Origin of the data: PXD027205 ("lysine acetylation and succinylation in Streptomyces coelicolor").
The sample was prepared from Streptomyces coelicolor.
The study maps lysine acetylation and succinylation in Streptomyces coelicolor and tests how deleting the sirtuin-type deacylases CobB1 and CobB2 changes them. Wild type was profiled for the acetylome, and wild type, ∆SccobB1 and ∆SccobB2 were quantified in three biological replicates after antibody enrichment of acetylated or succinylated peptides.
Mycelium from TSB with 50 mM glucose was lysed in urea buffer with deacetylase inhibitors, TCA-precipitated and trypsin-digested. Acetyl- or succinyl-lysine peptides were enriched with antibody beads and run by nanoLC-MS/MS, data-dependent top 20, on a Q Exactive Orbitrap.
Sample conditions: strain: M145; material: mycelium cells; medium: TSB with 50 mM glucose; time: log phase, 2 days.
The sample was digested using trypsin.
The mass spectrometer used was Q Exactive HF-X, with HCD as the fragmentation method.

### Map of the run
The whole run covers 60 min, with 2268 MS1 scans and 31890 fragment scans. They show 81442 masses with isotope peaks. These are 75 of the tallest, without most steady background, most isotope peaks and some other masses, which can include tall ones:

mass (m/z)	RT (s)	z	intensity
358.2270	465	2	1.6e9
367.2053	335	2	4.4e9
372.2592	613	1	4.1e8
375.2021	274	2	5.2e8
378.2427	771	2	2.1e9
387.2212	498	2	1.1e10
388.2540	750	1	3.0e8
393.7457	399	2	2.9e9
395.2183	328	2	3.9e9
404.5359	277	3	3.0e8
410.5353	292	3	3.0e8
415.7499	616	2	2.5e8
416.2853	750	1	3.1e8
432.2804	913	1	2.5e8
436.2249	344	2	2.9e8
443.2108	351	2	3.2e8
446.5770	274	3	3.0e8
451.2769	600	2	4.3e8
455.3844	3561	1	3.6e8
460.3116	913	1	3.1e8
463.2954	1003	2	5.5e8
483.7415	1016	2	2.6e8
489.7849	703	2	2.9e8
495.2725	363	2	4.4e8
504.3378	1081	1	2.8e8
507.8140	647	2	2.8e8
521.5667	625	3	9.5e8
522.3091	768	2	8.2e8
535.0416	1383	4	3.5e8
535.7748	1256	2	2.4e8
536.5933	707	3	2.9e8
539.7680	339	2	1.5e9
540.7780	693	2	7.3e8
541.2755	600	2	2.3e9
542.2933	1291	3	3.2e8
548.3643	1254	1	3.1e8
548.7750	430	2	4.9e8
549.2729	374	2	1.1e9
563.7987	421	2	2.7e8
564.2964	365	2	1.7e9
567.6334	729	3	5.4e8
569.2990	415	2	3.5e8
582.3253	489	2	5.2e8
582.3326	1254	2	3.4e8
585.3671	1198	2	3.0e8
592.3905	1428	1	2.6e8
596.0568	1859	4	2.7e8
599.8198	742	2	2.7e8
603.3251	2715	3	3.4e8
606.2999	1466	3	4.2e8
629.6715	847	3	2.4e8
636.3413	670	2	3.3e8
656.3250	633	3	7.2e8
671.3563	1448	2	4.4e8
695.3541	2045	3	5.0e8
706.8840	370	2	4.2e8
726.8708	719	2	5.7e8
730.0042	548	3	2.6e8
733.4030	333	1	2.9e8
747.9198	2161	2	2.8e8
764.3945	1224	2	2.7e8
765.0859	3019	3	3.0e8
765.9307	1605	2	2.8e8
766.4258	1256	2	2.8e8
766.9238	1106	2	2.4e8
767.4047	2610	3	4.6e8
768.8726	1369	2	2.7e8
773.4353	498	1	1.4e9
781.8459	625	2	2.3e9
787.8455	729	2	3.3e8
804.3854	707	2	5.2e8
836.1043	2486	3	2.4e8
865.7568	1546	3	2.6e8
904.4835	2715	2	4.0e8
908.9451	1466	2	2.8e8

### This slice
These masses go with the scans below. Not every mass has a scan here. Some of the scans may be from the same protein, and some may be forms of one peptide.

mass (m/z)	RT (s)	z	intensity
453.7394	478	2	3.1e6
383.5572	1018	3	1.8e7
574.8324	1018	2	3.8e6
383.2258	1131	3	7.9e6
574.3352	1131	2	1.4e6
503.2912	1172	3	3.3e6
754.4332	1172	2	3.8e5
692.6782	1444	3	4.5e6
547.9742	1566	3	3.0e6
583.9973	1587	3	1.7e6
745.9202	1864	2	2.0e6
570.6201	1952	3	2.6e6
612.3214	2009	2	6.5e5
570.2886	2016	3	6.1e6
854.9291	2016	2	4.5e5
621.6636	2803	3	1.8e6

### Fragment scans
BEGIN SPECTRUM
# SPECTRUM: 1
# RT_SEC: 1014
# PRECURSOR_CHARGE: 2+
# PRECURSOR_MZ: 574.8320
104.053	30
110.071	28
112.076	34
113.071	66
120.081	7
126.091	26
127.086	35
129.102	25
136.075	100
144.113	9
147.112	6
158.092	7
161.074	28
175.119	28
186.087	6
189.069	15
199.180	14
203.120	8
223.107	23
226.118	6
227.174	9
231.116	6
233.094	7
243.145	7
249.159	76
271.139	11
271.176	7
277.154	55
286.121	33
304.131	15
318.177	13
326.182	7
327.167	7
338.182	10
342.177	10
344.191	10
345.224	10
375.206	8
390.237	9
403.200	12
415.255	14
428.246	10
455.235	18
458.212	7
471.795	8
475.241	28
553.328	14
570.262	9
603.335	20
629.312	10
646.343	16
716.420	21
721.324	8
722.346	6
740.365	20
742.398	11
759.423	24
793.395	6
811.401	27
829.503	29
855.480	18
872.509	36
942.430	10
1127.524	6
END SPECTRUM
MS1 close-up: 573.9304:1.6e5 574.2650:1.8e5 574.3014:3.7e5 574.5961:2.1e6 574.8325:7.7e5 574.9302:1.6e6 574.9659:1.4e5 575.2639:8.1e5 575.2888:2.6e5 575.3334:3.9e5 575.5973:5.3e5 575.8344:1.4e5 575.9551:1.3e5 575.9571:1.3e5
First choice: YLLLK[Carbamyl]HYR 0.90
Protein: YCII-related domain-containing protein (SCO4453, Q9KZX3)
Fragment annotation:
m/z 136.075: imm. Y
m/z 249.159: a2
m/z 277.154: b2
m/z 872.509: y6
m/z 110.071: imm. H
m/z 175.119: y1
m/z 475.241: y3
m/z 759.423: y5
m/z 855.480: y6-NH3
m/z 646.343: y4
m/z 742.398: y5-NH3
m/z 428.246: y6-NH3 2+
m/z 338.182: y2
m/z 629.312: y4-NH3
m/z 390.237: b3
m/z 458.212: y3-NH3
m/z 158.092: y1-NH3

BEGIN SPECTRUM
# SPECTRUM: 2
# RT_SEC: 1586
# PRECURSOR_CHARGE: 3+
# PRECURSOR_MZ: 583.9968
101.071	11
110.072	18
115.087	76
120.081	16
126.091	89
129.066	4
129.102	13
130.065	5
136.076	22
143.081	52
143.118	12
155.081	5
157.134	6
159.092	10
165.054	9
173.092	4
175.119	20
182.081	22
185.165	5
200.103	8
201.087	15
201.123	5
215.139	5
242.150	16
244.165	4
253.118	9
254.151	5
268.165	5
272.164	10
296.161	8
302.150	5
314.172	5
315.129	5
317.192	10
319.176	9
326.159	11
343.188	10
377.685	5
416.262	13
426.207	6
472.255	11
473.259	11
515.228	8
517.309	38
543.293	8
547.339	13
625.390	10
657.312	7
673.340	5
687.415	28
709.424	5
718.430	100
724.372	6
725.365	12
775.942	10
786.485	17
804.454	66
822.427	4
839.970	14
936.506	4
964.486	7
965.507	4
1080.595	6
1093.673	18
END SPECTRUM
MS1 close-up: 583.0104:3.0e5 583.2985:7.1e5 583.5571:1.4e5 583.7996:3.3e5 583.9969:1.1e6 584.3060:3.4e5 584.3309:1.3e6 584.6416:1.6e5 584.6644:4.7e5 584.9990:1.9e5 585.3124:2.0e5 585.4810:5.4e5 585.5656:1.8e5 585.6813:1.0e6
First choice: AAGDWRPPIVK[Acetyl]TVAAR 0.99
Protein: Transport system kinase (SCO5400, Q9L2C0)
Fragment annotation:
m/z 718.430: y12 2+
m/z 126.091: imm. K(ac)-NH3
m/z 115.087: a2
m/z 804.454: y14 2+
m/z 143.081: b2
m/z 517.309: y5
m/z 687.415: y6
m/z 175.119: y1
m/z 1093.673: y10
m/z 786.485: y7
m/z 242.150: int(VAA)
m/z 839.970: y15 2+
m/z 416.262: y4
m/z 547.339: y10 2+
m/z 143.118: imm. K(ac)
m/z 101.071: int(AG-CO)
m/z 625.390: y11 2+
m/z 159.092: imm. W
m/z 343.188: int(WR)
m/z 317.192: y3
m/z 775.942: y13 2+
m/z 200.103: b3
m/z 657.312: b6
m/z 426.207: b8 2+
m/z 201.123: int(TV)
m/z 709.424: y12-H2O 2+
m/z 315.129: b4
m/z 377.685: b7 2+
m/z 129.066: int(AG)

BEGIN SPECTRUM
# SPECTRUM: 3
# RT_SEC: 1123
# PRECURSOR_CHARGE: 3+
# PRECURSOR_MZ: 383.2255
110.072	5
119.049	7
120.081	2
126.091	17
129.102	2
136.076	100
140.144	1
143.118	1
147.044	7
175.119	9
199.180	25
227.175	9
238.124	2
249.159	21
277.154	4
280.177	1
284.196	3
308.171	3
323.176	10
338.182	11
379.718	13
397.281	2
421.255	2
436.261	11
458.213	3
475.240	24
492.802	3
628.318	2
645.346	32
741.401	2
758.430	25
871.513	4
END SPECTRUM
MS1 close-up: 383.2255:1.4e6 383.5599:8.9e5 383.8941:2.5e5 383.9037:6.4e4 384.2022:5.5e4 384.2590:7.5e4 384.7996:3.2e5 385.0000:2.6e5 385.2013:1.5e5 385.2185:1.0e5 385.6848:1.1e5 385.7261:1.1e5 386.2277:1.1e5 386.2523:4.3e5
Relative to scan 1, this peptide measures about 0.99 Da lighter. The peaks in common include scan 1's b2, y1, y2 and y3. Shifted by that mass: scan 1's y4 to 645.346, y5 to 758.430, y6 to 871.513.
First choice: YLLLK[Acetyl]HYR 0.99
Protein: YCII-related domain-containing protein (SCO4453, Q9KZX3)
Fragment annotation:
m/z 136.076: imm. Y
m/z 645.346: y4
m/z 199.180: int(LL-CO)
m/z 758.430: y5
m/z 475.240: y3
m/z 249.159: a2
m/z 126.091: imm. K(ac)-NH3
m/z 379.718: y5 2+
m/z 436.261: y6 2+
m/z 338.182: y2
m/z 323.176: y4 2+
m/z 227.175: int(LL)
m/z 175.119: y1
m/z 110.072: imm. H
m/z 871.513: y6
m/z 277.154: b2
m/z 308.171: int(K[Acetyl]H)
m/z 284.196: int(LK[Acetyl])
m/z 458.213: y3-NH3
m/z 492.802: y7 2+
m/z 238.124: y3 2+
m/z 397.281: int(LLK[Acetyl])
m/z 628.318: y4-NH3
m/z 421.255: int(LK[Acetyl]H)
m/z 741.401: y5-NH3
m/z 143.118: imm. K(ac)
m/z 280.177: int(K[Acetyl]H-CO)

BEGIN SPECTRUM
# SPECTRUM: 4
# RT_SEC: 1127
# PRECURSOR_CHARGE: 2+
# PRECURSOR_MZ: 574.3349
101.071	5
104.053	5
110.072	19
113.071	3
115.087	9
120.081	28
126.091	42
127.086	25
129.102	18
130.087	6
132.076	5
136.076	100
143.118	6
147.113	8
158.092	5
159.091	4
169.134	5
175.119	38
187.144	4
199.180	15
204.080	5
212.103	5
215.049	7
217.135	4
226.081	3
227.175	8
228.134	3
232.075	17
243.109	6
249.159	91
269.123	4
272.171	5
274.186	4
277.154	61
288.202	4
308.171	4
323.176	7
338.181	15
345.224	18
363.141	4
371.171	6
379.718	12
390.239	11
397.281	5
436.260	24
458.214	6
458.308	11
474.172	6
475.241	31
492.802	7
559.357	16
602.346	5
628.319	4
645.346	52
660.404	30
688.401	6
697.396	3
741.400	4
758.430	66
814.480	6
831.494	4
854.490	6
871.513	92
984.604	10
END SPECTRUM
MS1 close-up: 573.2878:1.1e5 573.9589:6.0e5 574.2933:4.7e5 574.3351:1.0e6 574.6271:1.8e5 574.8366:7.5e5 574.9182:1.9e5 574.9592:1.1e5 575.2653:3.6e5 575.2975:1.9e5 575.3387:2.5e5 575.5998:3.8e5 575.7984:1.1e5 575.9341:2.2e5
The same neutral mass as scan 3, in a different charge state and at about the same time. Recurring here: that scan's y3, y4, y4 2+, y5, y5 2+, y6, y6 2+ and y7 2+.
First choice: YLLLK[Acetyl]HYR 0.99
Protein: YCII-related domain-containing protein (SCO4453, Q9KZX3)
Fragment annotation:
m/z 136.076: imm. Y
m/z 871.513: y6
m/z 249.159: a2
m/z 758.430: y5
m/z 277.154: b2
m/z 645.346: y4
m/z 126.091: imm. K(ac)-NH3
m/z 175.119: y1
m/z 475.241: y3
m/z 436.260: y6 2+
m/z 110.072: imm. H
m/z 338.181: y2
m/z 199.180: int(LL-CO)
m/z 379.718: y5 2+
m/z 390.239: b3
m/z 984.604: y7
m/z 227.175: int(LL)
m/z 492.802: y7 2+
m/z 323.176: y4 2+
m/z 458.214: y3-NH3
m/z 143.118: imm. K(ac)
m/z 854.490: y6-NH3
m/z 158.092: y1-NH3
m/z 397.281: int(LLK[Acetyl])
m/z 741.400: y5-NH3
m/z 308.171: int(K[Acetyl]H)
m/z 628.319: y4-NH3

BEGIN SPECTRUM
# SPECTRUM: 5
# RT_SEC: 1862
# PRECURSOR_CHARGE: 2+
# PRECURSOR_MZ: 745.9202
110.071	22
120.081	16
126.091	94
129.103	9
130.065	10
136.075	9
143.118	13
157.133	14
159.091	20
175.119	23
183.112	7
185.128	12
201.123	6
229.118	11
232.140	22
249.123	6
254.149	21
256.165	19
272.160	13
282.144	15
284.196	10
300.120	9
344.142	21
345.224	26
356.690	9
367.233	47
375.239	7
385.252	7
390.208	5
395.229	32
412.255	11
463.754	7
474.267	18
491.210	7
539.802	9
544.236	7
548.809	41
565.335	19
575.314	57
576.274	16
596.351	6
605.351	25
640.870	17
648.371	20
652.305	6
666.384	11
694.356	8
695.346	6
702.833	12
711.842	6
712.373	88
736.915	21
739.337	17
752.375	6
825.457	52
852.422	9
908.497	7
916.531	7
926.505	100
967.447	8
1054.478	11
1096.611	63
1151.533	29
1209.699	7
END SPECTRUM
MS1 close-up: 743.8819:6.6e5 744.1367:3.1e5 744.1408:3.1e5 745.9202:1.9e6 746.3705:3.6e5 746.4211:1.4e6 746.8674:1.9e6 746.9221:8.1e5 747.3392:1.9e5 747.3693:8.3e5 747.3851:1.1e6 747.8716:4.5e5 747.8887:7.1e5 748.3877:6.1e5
First choice: [Gln->pyro-Glu]-QVAIK[Acetyl]TLHTELGR 0.99
Protein: Serine/threonine-protein kinase PksC (pksC, Q9S2C0)
Fragment annotation:
m/z 926.505: y8
m/z 126.091: imm. K(ac)-NH3
m/z 712.373: y6
m/z 1096.611: y9
m/z 575.314: y5
m/z 825.457: y7
m/z 367.233: a4
m/z 548.809: y9 2+
m/z 395.229: b4
m/z 345.224: y3
m/z 605.351: y10 2+
m/z 175.119: y1
m/z 110.071: imm. H
m/z 232.140: y2
m/z 736.915: precursor-H2O 2+
m/z 254.149: a3
m/z 648.371: b6-H2O
m/z 565.335: b5
m/z 474.267: y4
m/z 640.870: y11 2+
m/z 282.144: b3
m/z 157.133: int(AI-CO)
m/z 143.118: imm. K(ac)
m/z 272.160: int(K[Acetyl]T)
m/z 185.128: int(AI)
m/z 666.384: b6
m/z 284.196: int(IK[Acetyl])
m/z 356.690: y6 2+
m/z 539.802: y9-H2O 2+
m/z 908.497: y8-H2O
m/z 463.754: y8 2+
m/z 916.531: b8
m/z 1209.699: y10
m/z 183.112: a2
m/z 695.346: y6-NH3
m/z 596.351: y10-H2O 2+

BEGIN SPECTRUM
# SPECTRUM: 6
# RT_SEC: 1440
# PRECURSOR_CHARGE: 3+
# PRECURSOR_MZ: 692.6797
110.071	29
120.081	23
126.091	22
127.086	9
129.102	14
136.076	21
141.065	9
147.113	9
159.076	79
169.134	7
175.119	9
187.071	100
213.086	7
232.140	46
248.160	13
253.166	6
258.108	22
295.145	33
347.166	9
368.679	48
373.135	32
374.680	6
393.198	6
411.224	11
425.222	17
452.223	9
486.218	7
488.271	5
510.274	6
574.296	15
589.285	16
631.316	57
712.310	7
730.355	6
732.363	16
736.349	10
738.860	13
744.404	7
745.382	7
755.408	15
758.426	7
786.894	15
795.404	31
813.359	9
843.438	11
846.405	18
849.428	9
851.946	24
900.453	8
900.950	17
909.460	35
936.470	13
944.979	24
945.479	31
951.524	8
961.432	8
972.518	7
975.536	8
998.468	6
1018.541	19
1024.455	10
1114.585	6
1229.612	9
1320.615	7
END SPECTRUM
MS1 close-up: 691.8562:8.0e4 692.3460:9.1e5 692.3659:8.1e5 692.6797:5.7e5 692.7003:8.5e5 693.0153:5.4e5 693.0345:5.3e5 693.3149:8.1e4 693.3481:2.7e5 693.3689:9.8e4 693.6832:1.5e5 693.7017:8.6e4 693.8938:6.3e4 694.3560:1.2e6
First choice: DAADILRPVYDNTGGK[Acetyl]DGR isolated at M+1 0.99
Protein: Transaldolase 2 (tal2, Q9XAC0)
Fragment annotation:
m/z 187.071: b2
m/z 159.076: a2
m/z 631.316: y6
m/z 232.140: y2
m/z 909.460: y16 2+
m/z 373.135: b4
m/z 945.479: y17 2+ iso1
m/z 795.404: y14 2+
m/z 851.946: y15 2+
m/z 944.979: y17 2+
m/z 126.091: imm. K(ac)-NH3
m/z 258.108: b3
m/z 136.076: imm. Y
m/z 846.405: y8
m/z 900.950: y16-NH3 2+
m/z 732.363: y7
m/z 755.408: b7
m/z 574.296: y5
m/z 786.894: y14-NH3 2+
m/z 936.470: y17-NH3 2+
m/z 738.860: y13 2+
m/z 843.438: y15-NH3 2+
m/z 175.119: y1
m/z 347.166: y3
m/z 1229.612: b11
m/z 961.432: y9
m/z 900.453: y16-H2O 2+
m/z 951.524: b9
m/z 486.218: b5
m/z 1320.615: y12
m/z 730.355: y13-NH3 2+
m/z 1114.585: b10

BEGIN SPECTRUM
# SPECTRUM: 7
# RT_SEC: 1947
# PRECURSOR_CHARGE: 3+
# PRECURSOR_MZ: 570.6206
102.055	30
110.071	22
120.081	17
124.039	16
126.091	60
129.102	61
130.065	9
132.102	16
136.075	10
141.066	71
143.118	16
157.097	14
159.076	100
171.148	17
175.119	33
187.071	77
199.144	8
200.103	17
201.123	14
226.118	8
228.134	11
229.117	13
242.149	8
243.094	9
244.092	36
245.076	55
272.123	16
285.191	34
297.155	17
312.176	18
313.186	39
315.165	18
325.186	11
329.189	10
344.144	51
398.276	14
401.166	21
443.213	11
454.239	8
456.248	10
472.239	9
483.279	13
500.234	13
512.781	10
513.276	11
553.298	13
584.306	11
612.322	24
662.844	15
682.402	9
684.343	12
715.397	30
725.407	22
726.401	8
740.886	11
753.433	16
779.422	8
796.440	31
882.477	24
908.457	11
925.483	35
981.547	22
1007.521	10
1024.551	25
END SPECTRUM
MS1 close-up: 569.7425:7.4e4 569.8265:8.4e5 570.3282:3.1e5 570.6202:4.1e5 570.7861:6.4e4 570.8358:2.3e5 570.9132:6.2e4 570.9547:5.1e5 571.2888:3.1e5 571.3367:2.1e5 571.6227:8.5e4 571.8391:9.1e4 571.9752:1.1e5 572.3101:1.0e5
First choice: GEGVDEVVEALEK[Carbamyl]HR 0.90
Protein: Transport system kinase (SCO5400, Q9L2C0)
Fragment annotation:
m/z 159.076: a2
m/z 187.071: b2
m/z 344.144: int(VDE)
m/z 244.092: b3
m/z 925.483: y7
m/z 175.119: y1
m/z 796.440: y6
m/z 102.055: imm. E
m/z 1024.551: y8
m/z 612.322: y4
m/z 725.407: y5
m/z 110.071: imm. H
m/z 401.166: int(EGVD)
m/z 312.176: y2
m/z 272.123: int(GVD)
m/z 483.279: y3
m/z 684.343: y11 2+
m/z 908.457: y7-NH3
m/z 443.213: int(VDEV)
m/z 1007.521: y8-NH3
m/z 512.781: y8 2+
m/z 454.239: y7-H2O 2+
m/z 779.422: y6-NH3

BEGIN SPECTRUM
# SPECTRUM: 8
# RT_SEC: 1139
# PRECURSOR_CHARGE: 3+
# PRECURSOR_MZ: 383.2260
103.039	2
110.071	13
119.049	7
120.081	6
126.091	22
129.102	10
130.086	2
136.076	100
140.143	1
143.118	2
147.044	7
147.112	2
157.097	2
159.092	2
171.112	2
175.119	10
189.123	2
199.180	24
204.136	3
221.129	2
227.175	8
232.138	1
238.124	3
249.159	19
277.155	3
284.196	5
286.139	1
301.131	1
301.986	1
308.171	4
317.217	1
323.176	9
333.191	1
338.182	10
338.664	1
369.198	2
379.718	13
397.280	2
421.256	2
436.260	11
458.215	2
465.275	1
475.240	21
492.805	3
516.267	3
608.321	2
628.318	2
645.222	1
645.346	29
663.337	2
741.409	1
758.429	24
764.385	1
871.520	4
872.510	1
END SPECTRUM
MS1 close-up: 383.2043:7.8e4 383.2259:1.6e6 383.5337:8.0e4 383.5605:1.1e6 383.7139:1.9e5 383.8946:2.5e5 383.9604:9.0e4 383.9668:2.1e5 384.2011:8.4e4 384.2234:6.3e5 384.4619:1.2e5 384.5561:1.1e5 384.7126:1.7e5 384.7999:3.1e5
Same neutral mass as scan 4, in a different charge state and at about the same time. Recurring here: that scan's y3, y4, y4 2+, y5, y5 2+, y6, y6 2+ and y7 2+.
First choice: YLLLK[Acetyl]HYR 0.99
Protein: YCII-related domain-containing protein (SCO4453, Q9KZX3)
Fragment annotation:
m/z 136.076: imm. Y
m/z 645.346: y4
m/z 758.429: y5
m/z 199.180: int(LL-CO)
m/z 126.091: imm. K(ac)-NH3
m/z 475.240: y3
m/z 249.159: a2
m/z 379.718: y5 2+
m/z 110.071: imm. H
m/z 436.260: y6 2+
m/z 338.182: y2
m/z 175.119: y1
m/z 323.176: y4 2+
m/z 227.175: int(LL)
m/z 284.196: int(LK[Acetyl])
m/z 871.520: y6
m/z 308.171: int(K[Acetyl]H)
m/z 277.155: b2
m/z 492.805: y7 2+
m/z 238.124: y3 2+
m/z 143.118: imm. K(ac)
m/z 397.280: int(LLK[Acetyl])
m/z 458.215: y3-NH3
m/z 628.318: y4-NH3
m/z 421.256: int(LK[Acetyl]H)
m/z 741.409: y5-NH3
m/z 301.131: int(HY)

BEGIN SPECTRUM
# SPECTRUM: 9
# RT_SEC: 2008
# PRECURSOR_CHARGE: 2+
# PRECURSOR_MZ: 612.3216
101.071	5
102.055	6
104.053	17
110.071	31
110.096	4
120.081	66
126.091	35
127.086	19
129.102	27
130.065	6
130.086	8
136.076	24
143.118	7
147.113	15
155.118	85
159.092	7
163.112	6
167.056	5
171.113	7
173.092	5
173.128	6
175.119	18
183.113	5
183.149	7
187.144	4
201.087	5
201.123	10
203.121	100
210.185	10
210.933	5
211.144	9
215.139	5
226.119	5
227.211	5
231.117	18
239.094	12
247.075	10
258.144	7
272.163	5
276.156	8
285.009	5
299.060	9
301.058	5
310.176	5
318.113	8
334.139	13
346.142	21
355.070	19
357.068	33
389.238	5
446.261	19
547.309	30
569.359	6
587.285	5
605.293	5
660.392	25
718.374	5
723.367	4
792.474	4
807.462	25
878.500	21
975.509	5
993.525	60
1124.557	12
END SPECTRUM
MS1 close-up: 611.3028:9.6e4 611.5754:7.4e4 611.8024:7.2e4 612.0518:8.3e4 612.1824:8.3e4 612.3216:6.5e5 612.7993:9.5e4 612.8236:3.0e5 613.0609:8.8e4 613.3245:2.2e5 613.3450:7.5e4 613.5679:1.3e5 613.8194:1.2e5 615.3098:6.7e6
First choice: VMDAFLTGLEK 0.99
Protein: Transaldolase 2 (tal2, Q9XAC0)
Fragment annotation:
m/z 203.121: a2
m/z 120.081: imm. F
m/z 993.525: y9
m/z 547.309: y5
m/z 129.102: y1-H2O
m/z 660.392: y6
m/z 807.462: y7
m/z 346.142: b3
m/z 878.500: y8
m/z 446.261: y4
m/z 231.117: b2
m/z 104.053: imm. M
m/z 147.113: y1
m/z 334.139: int(DAF)
m/z 1124.557: y10
m/z 247.075: int(MD)
m/z 318.113: int(MDA)
m/z 276.156: y2
m/z 130.086: y1-NH3
m/z 171.113: int(GL)
m/z 258.144: y2-H2O
m/z 143.118: int(GL-CO)
m/z 102.055: imm. E
m/z 272.163: int(LTG)
m/z 389.238: y3
m/z 215.139: int(LT)
m/z 975.509: y9-H2O
m/z 187.144: int(LT-CO)

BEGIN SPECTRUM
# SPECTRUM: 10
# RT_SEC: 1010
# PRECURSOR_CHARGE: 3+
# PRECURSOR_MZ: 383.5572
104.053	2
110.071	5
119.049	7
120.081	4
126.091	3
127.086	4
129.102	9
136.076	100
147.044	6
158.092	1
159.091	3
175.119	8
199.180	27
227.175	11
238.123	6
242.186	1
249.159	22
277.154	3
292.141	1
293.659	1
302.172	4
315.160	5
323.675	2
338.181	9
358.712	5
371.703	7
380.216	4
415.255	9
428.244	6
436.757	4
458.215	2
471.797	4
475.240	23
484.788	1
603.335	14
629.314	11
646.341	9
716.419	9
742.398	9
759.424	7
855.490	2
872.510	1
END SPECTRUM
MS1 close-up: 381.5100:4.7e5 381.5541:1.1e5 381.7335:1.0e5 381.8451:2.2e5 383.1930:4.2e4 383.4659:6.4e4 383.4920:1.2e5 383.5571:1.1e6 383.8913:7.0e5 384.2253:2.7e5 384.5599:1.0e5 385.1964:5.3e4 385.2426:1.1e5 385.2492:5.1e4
Same neutral mass as scan 1, in a different charge state and at about the same time. Recurring here: scan 1's b2, y1, y2, y3, y4, y5 and y6.
First choice: YLLLK[Carbamyl]HYR 0.90
Protein: YCII-related domain-containing protein (SCO4453, Q9KZX3)
Fragment annotation:
m/z 136.076: imm. Y
m/z 199.180: int(LL-CO)
m/z 475.240: y3
m/z 249.159: a2
m/z 227.175: int(LL)
m/z 629.314: y4-NH3
m/z 742.398: y5-NH3
m/z 338.181: y2
m/z 646.341: y4
m/z 175.119: y1
m/z 759.424: y5
m/z 371.703: y5-NH3 2+
m/z 428.244: y6-NH3 2+
m/z 238.123: y3 2+
m/z 110.071: imm. H
m/z 315.160: y4-NH3 2+
m/z 380.216: y5 2+
m/z 436.757: y6 2+
m/z 277.154: b2
m/z 323.675: y4 2+
m/z 458.215: y3-NH3
m/z 484.788: y7-NH3 2+
m/z 158.092: y1-NH3
m/z 872.510: y6

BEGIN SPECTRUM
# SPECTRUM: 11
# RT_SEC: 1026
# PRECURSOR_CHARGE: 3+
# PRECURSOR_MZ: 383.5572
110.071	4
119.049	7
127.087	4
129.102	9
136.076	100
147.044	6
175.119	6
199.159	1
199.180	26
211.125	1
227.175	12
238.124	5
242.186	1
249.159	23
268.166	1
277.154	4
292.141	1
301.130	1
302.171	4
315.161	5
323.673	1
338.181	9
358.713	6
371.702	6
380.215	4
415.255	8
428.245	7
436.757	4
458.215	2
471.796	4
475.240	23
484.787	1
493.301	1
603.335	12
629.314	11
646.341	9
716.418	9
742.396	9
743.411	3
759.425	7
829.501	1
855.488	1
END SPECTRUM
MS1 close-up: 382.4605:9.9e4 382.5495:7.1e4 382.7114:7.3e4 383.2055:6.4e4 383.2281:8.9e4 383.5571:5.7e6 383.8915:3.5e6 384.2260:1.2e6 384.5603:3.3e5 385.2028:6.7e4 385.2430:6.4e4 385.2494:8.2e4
The same precursor as scan 10 and at about the same time. Recurring here: scan 10's y2, y3, y3 2+, y4, y4 2+, y5, y5 2+ and y6 2+.
First choice: YLLLK[Carbamyl]HYR 0.85
Protein: YCII-related domain-containing protein (SCO4453, Q9KZX3)
Fragment annotation:
m/z 136.076: imm. Y
m/z 199.180: int(LL-CO)
m/z 249.159: a2
m/z 475.240: y3
m/z 227.175: int(LL)
m/z 629.314: y4-NH3
m/z 338.181: y2
m/z 742.396: y5-NH3
m/z 646.341: y4
m/z 428.245: y6-NH3 2+
m/z 759.425: y5
m/z 175.119: y1
m/z 371.702: y5-NH3 2+
m/z 238.124: y3 2+
m/z 315.161: y4-NH3 2+
m/z 436.757: y6 2+
m/z 380.215: y5 2+
m/z 110.071: imm. H
m/z 277.154: b2
m/z 458.215: y3-NH3
m/z 855.488: y6-NH3
m/z 484.787: y7-NH3 2+
m/z 323.673: y4 2+
m/z 493.301: y7 2+
m/z 301.130: int(HY)

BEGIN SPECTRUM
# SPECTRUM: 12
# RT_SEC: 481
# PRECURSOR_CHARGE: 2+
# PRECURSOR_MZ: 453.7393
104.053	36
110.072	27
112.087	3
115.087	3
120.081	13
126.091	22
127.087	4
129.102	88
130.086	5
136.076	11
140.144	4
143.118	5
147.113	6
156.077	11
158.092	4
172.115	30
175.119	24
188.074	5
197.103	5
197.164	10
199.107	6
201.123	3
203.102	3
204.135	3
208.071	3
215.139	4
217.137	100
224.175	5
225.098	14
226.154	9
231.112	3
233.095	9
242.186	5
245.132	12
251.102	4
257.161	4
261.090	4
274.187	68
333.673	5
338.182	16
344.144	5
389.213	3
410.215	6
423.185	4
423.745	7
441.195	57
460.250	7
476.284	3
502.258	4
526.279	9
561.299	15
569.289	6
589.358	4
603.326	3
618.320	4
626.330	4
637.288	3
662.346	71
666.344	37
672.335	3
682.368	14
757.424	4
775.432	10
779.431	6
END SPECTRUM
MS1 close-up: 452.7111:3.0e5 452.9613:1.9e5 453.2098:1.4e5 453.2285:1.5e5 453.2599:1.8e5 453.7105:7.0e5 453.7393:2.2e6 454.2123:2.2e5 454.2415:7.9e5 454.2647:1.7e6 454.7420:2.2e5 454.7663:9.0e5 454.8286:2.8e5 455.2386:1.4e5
First choice: MITTADVR 0.99
Protein: Transaldolase 2 (tal2, Q9XAC0)
Fragment annotation:
m/z 217.137: a2
m/z 662.346: y6
m/z 274.187: y2
m/z 104.053: imm. M
m/z 175.119: y1
m/z 561.299: y5
m/z 245.132: b2
m/z 775.432: y7
m/z 460.250: y4
m/z 257.161: y2-NH3
m/z 158.092: y1-NH3
m/z 757.424: y7-H2O
m/z 215.139: int(IT)
m/z 389.213: y3
m/z 112.087: imm. R-NH3
m/z 203.102: int(TT)

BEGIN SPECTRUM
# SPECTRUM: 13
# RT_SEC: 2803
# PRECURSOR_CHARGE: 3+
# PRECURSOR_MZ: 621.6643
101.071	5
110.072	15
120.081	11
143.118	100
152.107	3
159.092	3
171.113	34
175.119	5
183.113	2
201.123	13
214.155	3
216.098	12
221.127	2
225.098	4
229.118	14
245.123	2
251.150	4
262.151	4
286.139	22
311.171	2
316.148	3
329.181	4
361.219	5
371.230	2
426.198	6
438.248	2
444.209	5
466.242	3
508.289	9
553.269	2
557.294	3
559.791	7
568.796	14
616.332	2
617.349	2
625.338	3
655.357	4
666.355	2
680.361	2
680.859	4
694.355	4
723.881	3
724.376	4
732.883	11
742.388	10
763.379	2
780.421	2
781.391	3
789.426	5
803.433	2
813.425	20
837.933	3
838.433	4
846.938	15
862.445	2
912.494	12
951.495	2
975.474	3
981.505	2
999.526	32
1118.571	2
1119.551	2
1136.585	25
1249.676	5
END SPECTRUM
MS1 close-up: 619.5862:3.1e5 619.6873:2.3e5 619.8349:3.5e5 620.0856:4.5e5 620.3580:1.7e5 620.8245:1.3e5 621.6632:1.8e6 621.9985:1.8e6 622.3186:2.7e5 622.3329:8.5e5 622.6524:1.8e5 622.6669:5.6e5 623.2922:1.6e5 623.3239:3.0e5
First choice: GLDLSQIHSVASFFVSR 0.99
Protein: Transaldolase 2 (tal2, Q9XAC0)
Fragment annotation:
m/z 143.118: a2
m/z 171.113: b2
m/z 999.526: y9
m/z 1136.585: y10
m/z 286.139: b3
m/z 813.425: y7
m/z 846.938: y15 2+
m/z 110.072: imm. H
m/z 568.796: y10 2+
m/z 229.118: int(LD)
m/z 201.123: int(LS)
m/z 216.098: int(SQ)
m/z 912.494: y8
m/z 732.883: y13 2+
m/z 120.081: imm. F
m/z 742.388: y6
m/z 508.289: y4
m/z 559.791: y10-H2O 2+
m/z 444.209: int(DLSQ)
m/z 175.119: y1
m/z 789.426: y14 2+
m/z 1249.676: y11
m/z 361.219: y3
m/z 101.071: imm. Q
m/z 655.357: y5
m/z 251.150: int(IH)
m/z 262.151: y2
m/z 838.433: y15-NH3 2+
m/z 724.376: y6-H2O
m/z 329.181: int(LSQ)
m/z 225.098: int(HS)
m/z 680.859: y12-NH3 2+
m/z 723.881: y13-H2O 2+
m/z 466.242: int(SQIH)
m/z 316.148: int(DLS)
m/z 625.338: y11 2+
m/z 837.933: y15-H2O 2+
m/z 311.171: int(LSQ-H2O)
m/z 616.332: y11-H2O 2+
m/z 1118.571: y10-H2O
m/z 1119.551: y10-NH3
m/z 780.421: y14-H2O 2+
m/z 245.123: y2-NH3
m/z 680.361: y12-H2O 2+
m/z 951.495: b9
m/z 183.113: int(LS-H2O)

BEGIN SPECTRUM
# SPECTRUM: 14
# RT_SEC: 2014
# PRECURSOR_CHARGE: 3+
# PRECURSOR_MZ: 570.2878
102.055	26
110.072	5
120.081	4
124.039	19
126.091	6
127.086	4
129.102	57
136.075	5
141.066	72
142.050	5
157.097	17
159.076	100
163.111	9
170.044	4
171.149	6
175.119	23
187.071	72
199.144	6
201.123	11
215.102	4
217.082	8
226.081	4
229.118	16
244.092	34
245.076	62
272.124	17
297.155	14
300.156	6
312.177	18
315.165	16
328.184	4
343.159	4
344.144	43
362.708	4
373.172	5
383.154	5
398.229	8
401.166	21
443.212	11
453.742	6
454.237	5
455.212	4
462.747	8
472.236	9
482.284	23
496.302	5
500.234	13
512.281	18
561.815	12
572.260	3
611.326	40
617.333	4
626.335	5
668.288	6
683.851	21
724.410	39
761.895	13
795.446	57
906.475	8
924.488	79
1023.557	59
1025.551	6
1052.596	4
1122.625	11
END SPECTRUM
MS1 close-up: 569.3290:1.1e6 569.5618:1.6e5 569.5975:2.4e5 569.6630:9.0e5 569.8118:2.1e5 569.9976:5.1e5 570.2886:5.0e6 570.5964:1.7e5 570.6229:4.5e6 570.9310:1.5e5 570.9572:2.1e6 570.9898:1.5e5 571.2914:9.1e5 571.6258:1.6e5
Compared with scan 7, this peptide measures about 1.00 Da lighter. Recurring here: scan 7's b2, b3, y1 and y2. Moved by the same mass: that scan's y3 to 482.284, y4 to 611.326, y5 to 724.410, y6 to 795.446, y7 to 924.488.
First choice: GEGVDEVVEALEK[Acetyl]HR 0.99
Protein: Transport system kinase (SCO5400, Q9L2C0)
Fragment annotation:
m/z 159.076: a2
m/z 924.488: y7
m/z 187.071: b2
m/z 245.076: int(DE)
m/z 1023.557: y8
m/z 795.446: y6
m/z 129.102: int(GV-CO)
m/z 344.144: int(VDE)
m/z 611.326: y4
m/z 724.410: y5
m/z 244.092: b3
m/z 102.055: imm. E
m/z 482.284: y3
m/z 175.119: y1
m/z 683.851: y11 2+
m/z 401.166: int(EGVD)
m/z 312.177: y2
m/z 512.281: y8 2+
m/z 157.097: int(GV)
m/z 272.124: int(GVD)
m/z 315.165: a4
m/z 229.118: int(EV)
m/z 761.895: y13 2+
m/z 561.815: y9 2+
m/z 201.123: int(EV-CO)
m/z 1122.625: y9
m/z 443.212: int(VDEV)
m/z 462.747: y7 2+
m/z 398.229: y6 2+
m/z 217.082: int(DE-CO)
m/z 906.475: y7-H2O
m/z 171.149: int(VV-CO)
m/z 668.288: b7-H2O
m/z 126.091: imm. K(ac)-NH3
m/z 453.742: y7-H2O 2+
m/z 199.144: int(VV)
m/z 300.156: int(EK[Acetyl])
m/z 626.335: y10 2+
m/z 454.237: y7-NH3 2+
m/z 110.072: imm. H
m/z 362.708: y5 2+
m/z 328.184: int(EVV)
m/z 343.159: b4
m/z 215.102: int(VD)
m/z 226.081: b3-H2O
m/z 617.333: y10-H2O 2+

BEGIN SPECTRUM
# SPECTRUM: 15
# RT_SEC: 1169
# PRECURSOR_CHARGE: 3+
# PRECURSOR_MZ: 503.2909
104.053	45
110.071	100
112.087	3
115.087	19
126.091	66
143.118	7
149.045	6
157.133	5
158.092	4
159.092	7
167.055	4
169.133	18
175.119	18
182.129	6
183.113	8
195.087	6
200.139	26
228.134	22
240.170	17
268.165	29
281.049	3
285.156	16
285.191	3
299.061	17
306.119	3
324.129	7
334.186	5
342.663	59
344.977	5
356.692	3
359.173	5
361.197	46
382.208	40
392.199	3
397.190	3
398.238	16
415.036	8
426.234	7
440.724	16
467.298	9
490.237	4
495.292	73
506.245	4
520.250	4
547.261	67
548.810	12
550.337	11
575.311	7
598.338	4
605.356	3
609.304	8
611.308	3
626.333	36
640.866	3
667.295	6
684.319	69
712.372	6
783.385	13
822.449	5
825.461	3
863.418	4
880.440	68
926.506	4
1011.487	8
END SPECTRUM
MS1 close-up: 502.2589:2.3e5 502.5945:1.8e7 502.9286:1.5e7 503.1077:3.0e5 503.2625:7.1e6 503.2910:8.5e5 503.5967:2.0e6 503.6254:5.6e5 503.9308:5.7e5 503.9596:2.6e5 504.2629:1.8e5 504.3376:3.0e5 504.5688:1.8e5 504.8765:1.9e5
Against scan 5, the neutral mass is about 17.03 Da heavier. Shared peaks include scan 5's y5, y6, y6 2+, y7, y8, y9 2+, y10 2+ and y11 2+.
First choice: QVAIK[Acetyl]TLHTELGR 0.99
Protein: Serine/threonine-protein kinase PksC (pksC, Q9S2C0)
Fragment annotation:
m/z 110.071: imm. H
m/z 126.091: imm. K(ac)-NH3
m/z 200.139: a2
m/z 228.134: b2
m/z 175.119: y1
m/z 548.810: y9 2+
m/z 143.118: imm. K(ac)
m/z 575.311: y5
m/z 712.372: y6
m/z 926.506: y8
m/z 158.092: y1-NH3
m/z 605.356: y10 2+
m/z 825.461: y7
m/z 640.866: y11 2+
m/z 112.087: imm. R-NH3
m/z 356.692: y6 2+

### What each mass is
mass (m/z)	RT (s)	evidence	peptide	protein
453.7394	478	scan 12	MITTADVR	tal2
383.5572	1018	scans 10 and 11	YLLLK[Carbamyl]HYR	YCII-related domain-containing protein (Q9KZX3)
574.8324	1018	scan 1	YLLLK[Carbamyl]HYR	YCII-related domain-containing protein (Q9KZX3)
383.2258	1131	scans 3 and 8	YLLLK[Acetyl]HYR	YCII-related domain-containing protein (Q9KZX3)
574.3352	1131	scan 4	YLLLK[Acetyl]HYR	YCII-related domain-containing protein (Q9KZX3)
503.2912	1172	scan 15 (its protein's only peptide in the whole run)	QVAIK[Acetyl]TLHTELGR	pksC (rests on one peptide)
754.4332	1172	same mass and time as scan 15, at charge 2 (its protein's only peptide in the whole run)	QVAIK[Acetyl]TLHTELGR	pksC (rests on one peptide)
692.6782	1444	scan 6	DAADILRPVYDNTGGK[Acetyl]DGR isolated at M+1	tal2
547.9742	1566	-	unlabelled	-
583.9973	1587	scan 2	AAGDWRPPIVK[Acetyl]TVAAR	Transport system kinase (Q9L2C0)
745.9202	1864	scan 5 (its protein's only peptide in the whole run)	[Gln->pyro-Glu]-QVAIK[Acetyl]TLHTELGR	pksC (rests on one peptide)
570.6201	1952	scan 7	GEGVDEVVEALEK[Carbamyl]HR	Transport system kinase (Q9L2C0)
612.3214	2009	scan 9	VMDAFLTGLEK	tal2
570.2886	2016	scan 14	GEGVDEVVEALEK[Acetyl]HR	Transport system kinase (Q9L2C0)
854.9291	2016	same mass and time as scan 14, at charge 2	GEGVDEVVEALEK[Acetyl]HR	Transport system kinase (Q9L2C0)
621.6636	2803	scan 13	GLDLSQIHSVASFFVSR	tal2

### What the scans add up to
- Scans 2, 7 and 14: 2 peptides of Transport system kinase (SCO5400, Q9L2C0). These scans cover residues 218-248 of its 318 residues.
- Scans 6, 9, 12 and 13: 4 peptides of Transaldolase 2 (tal2, Q9XAC0). These scans cover residues 79-105, 175-185 and 190-206 of its 372 residues.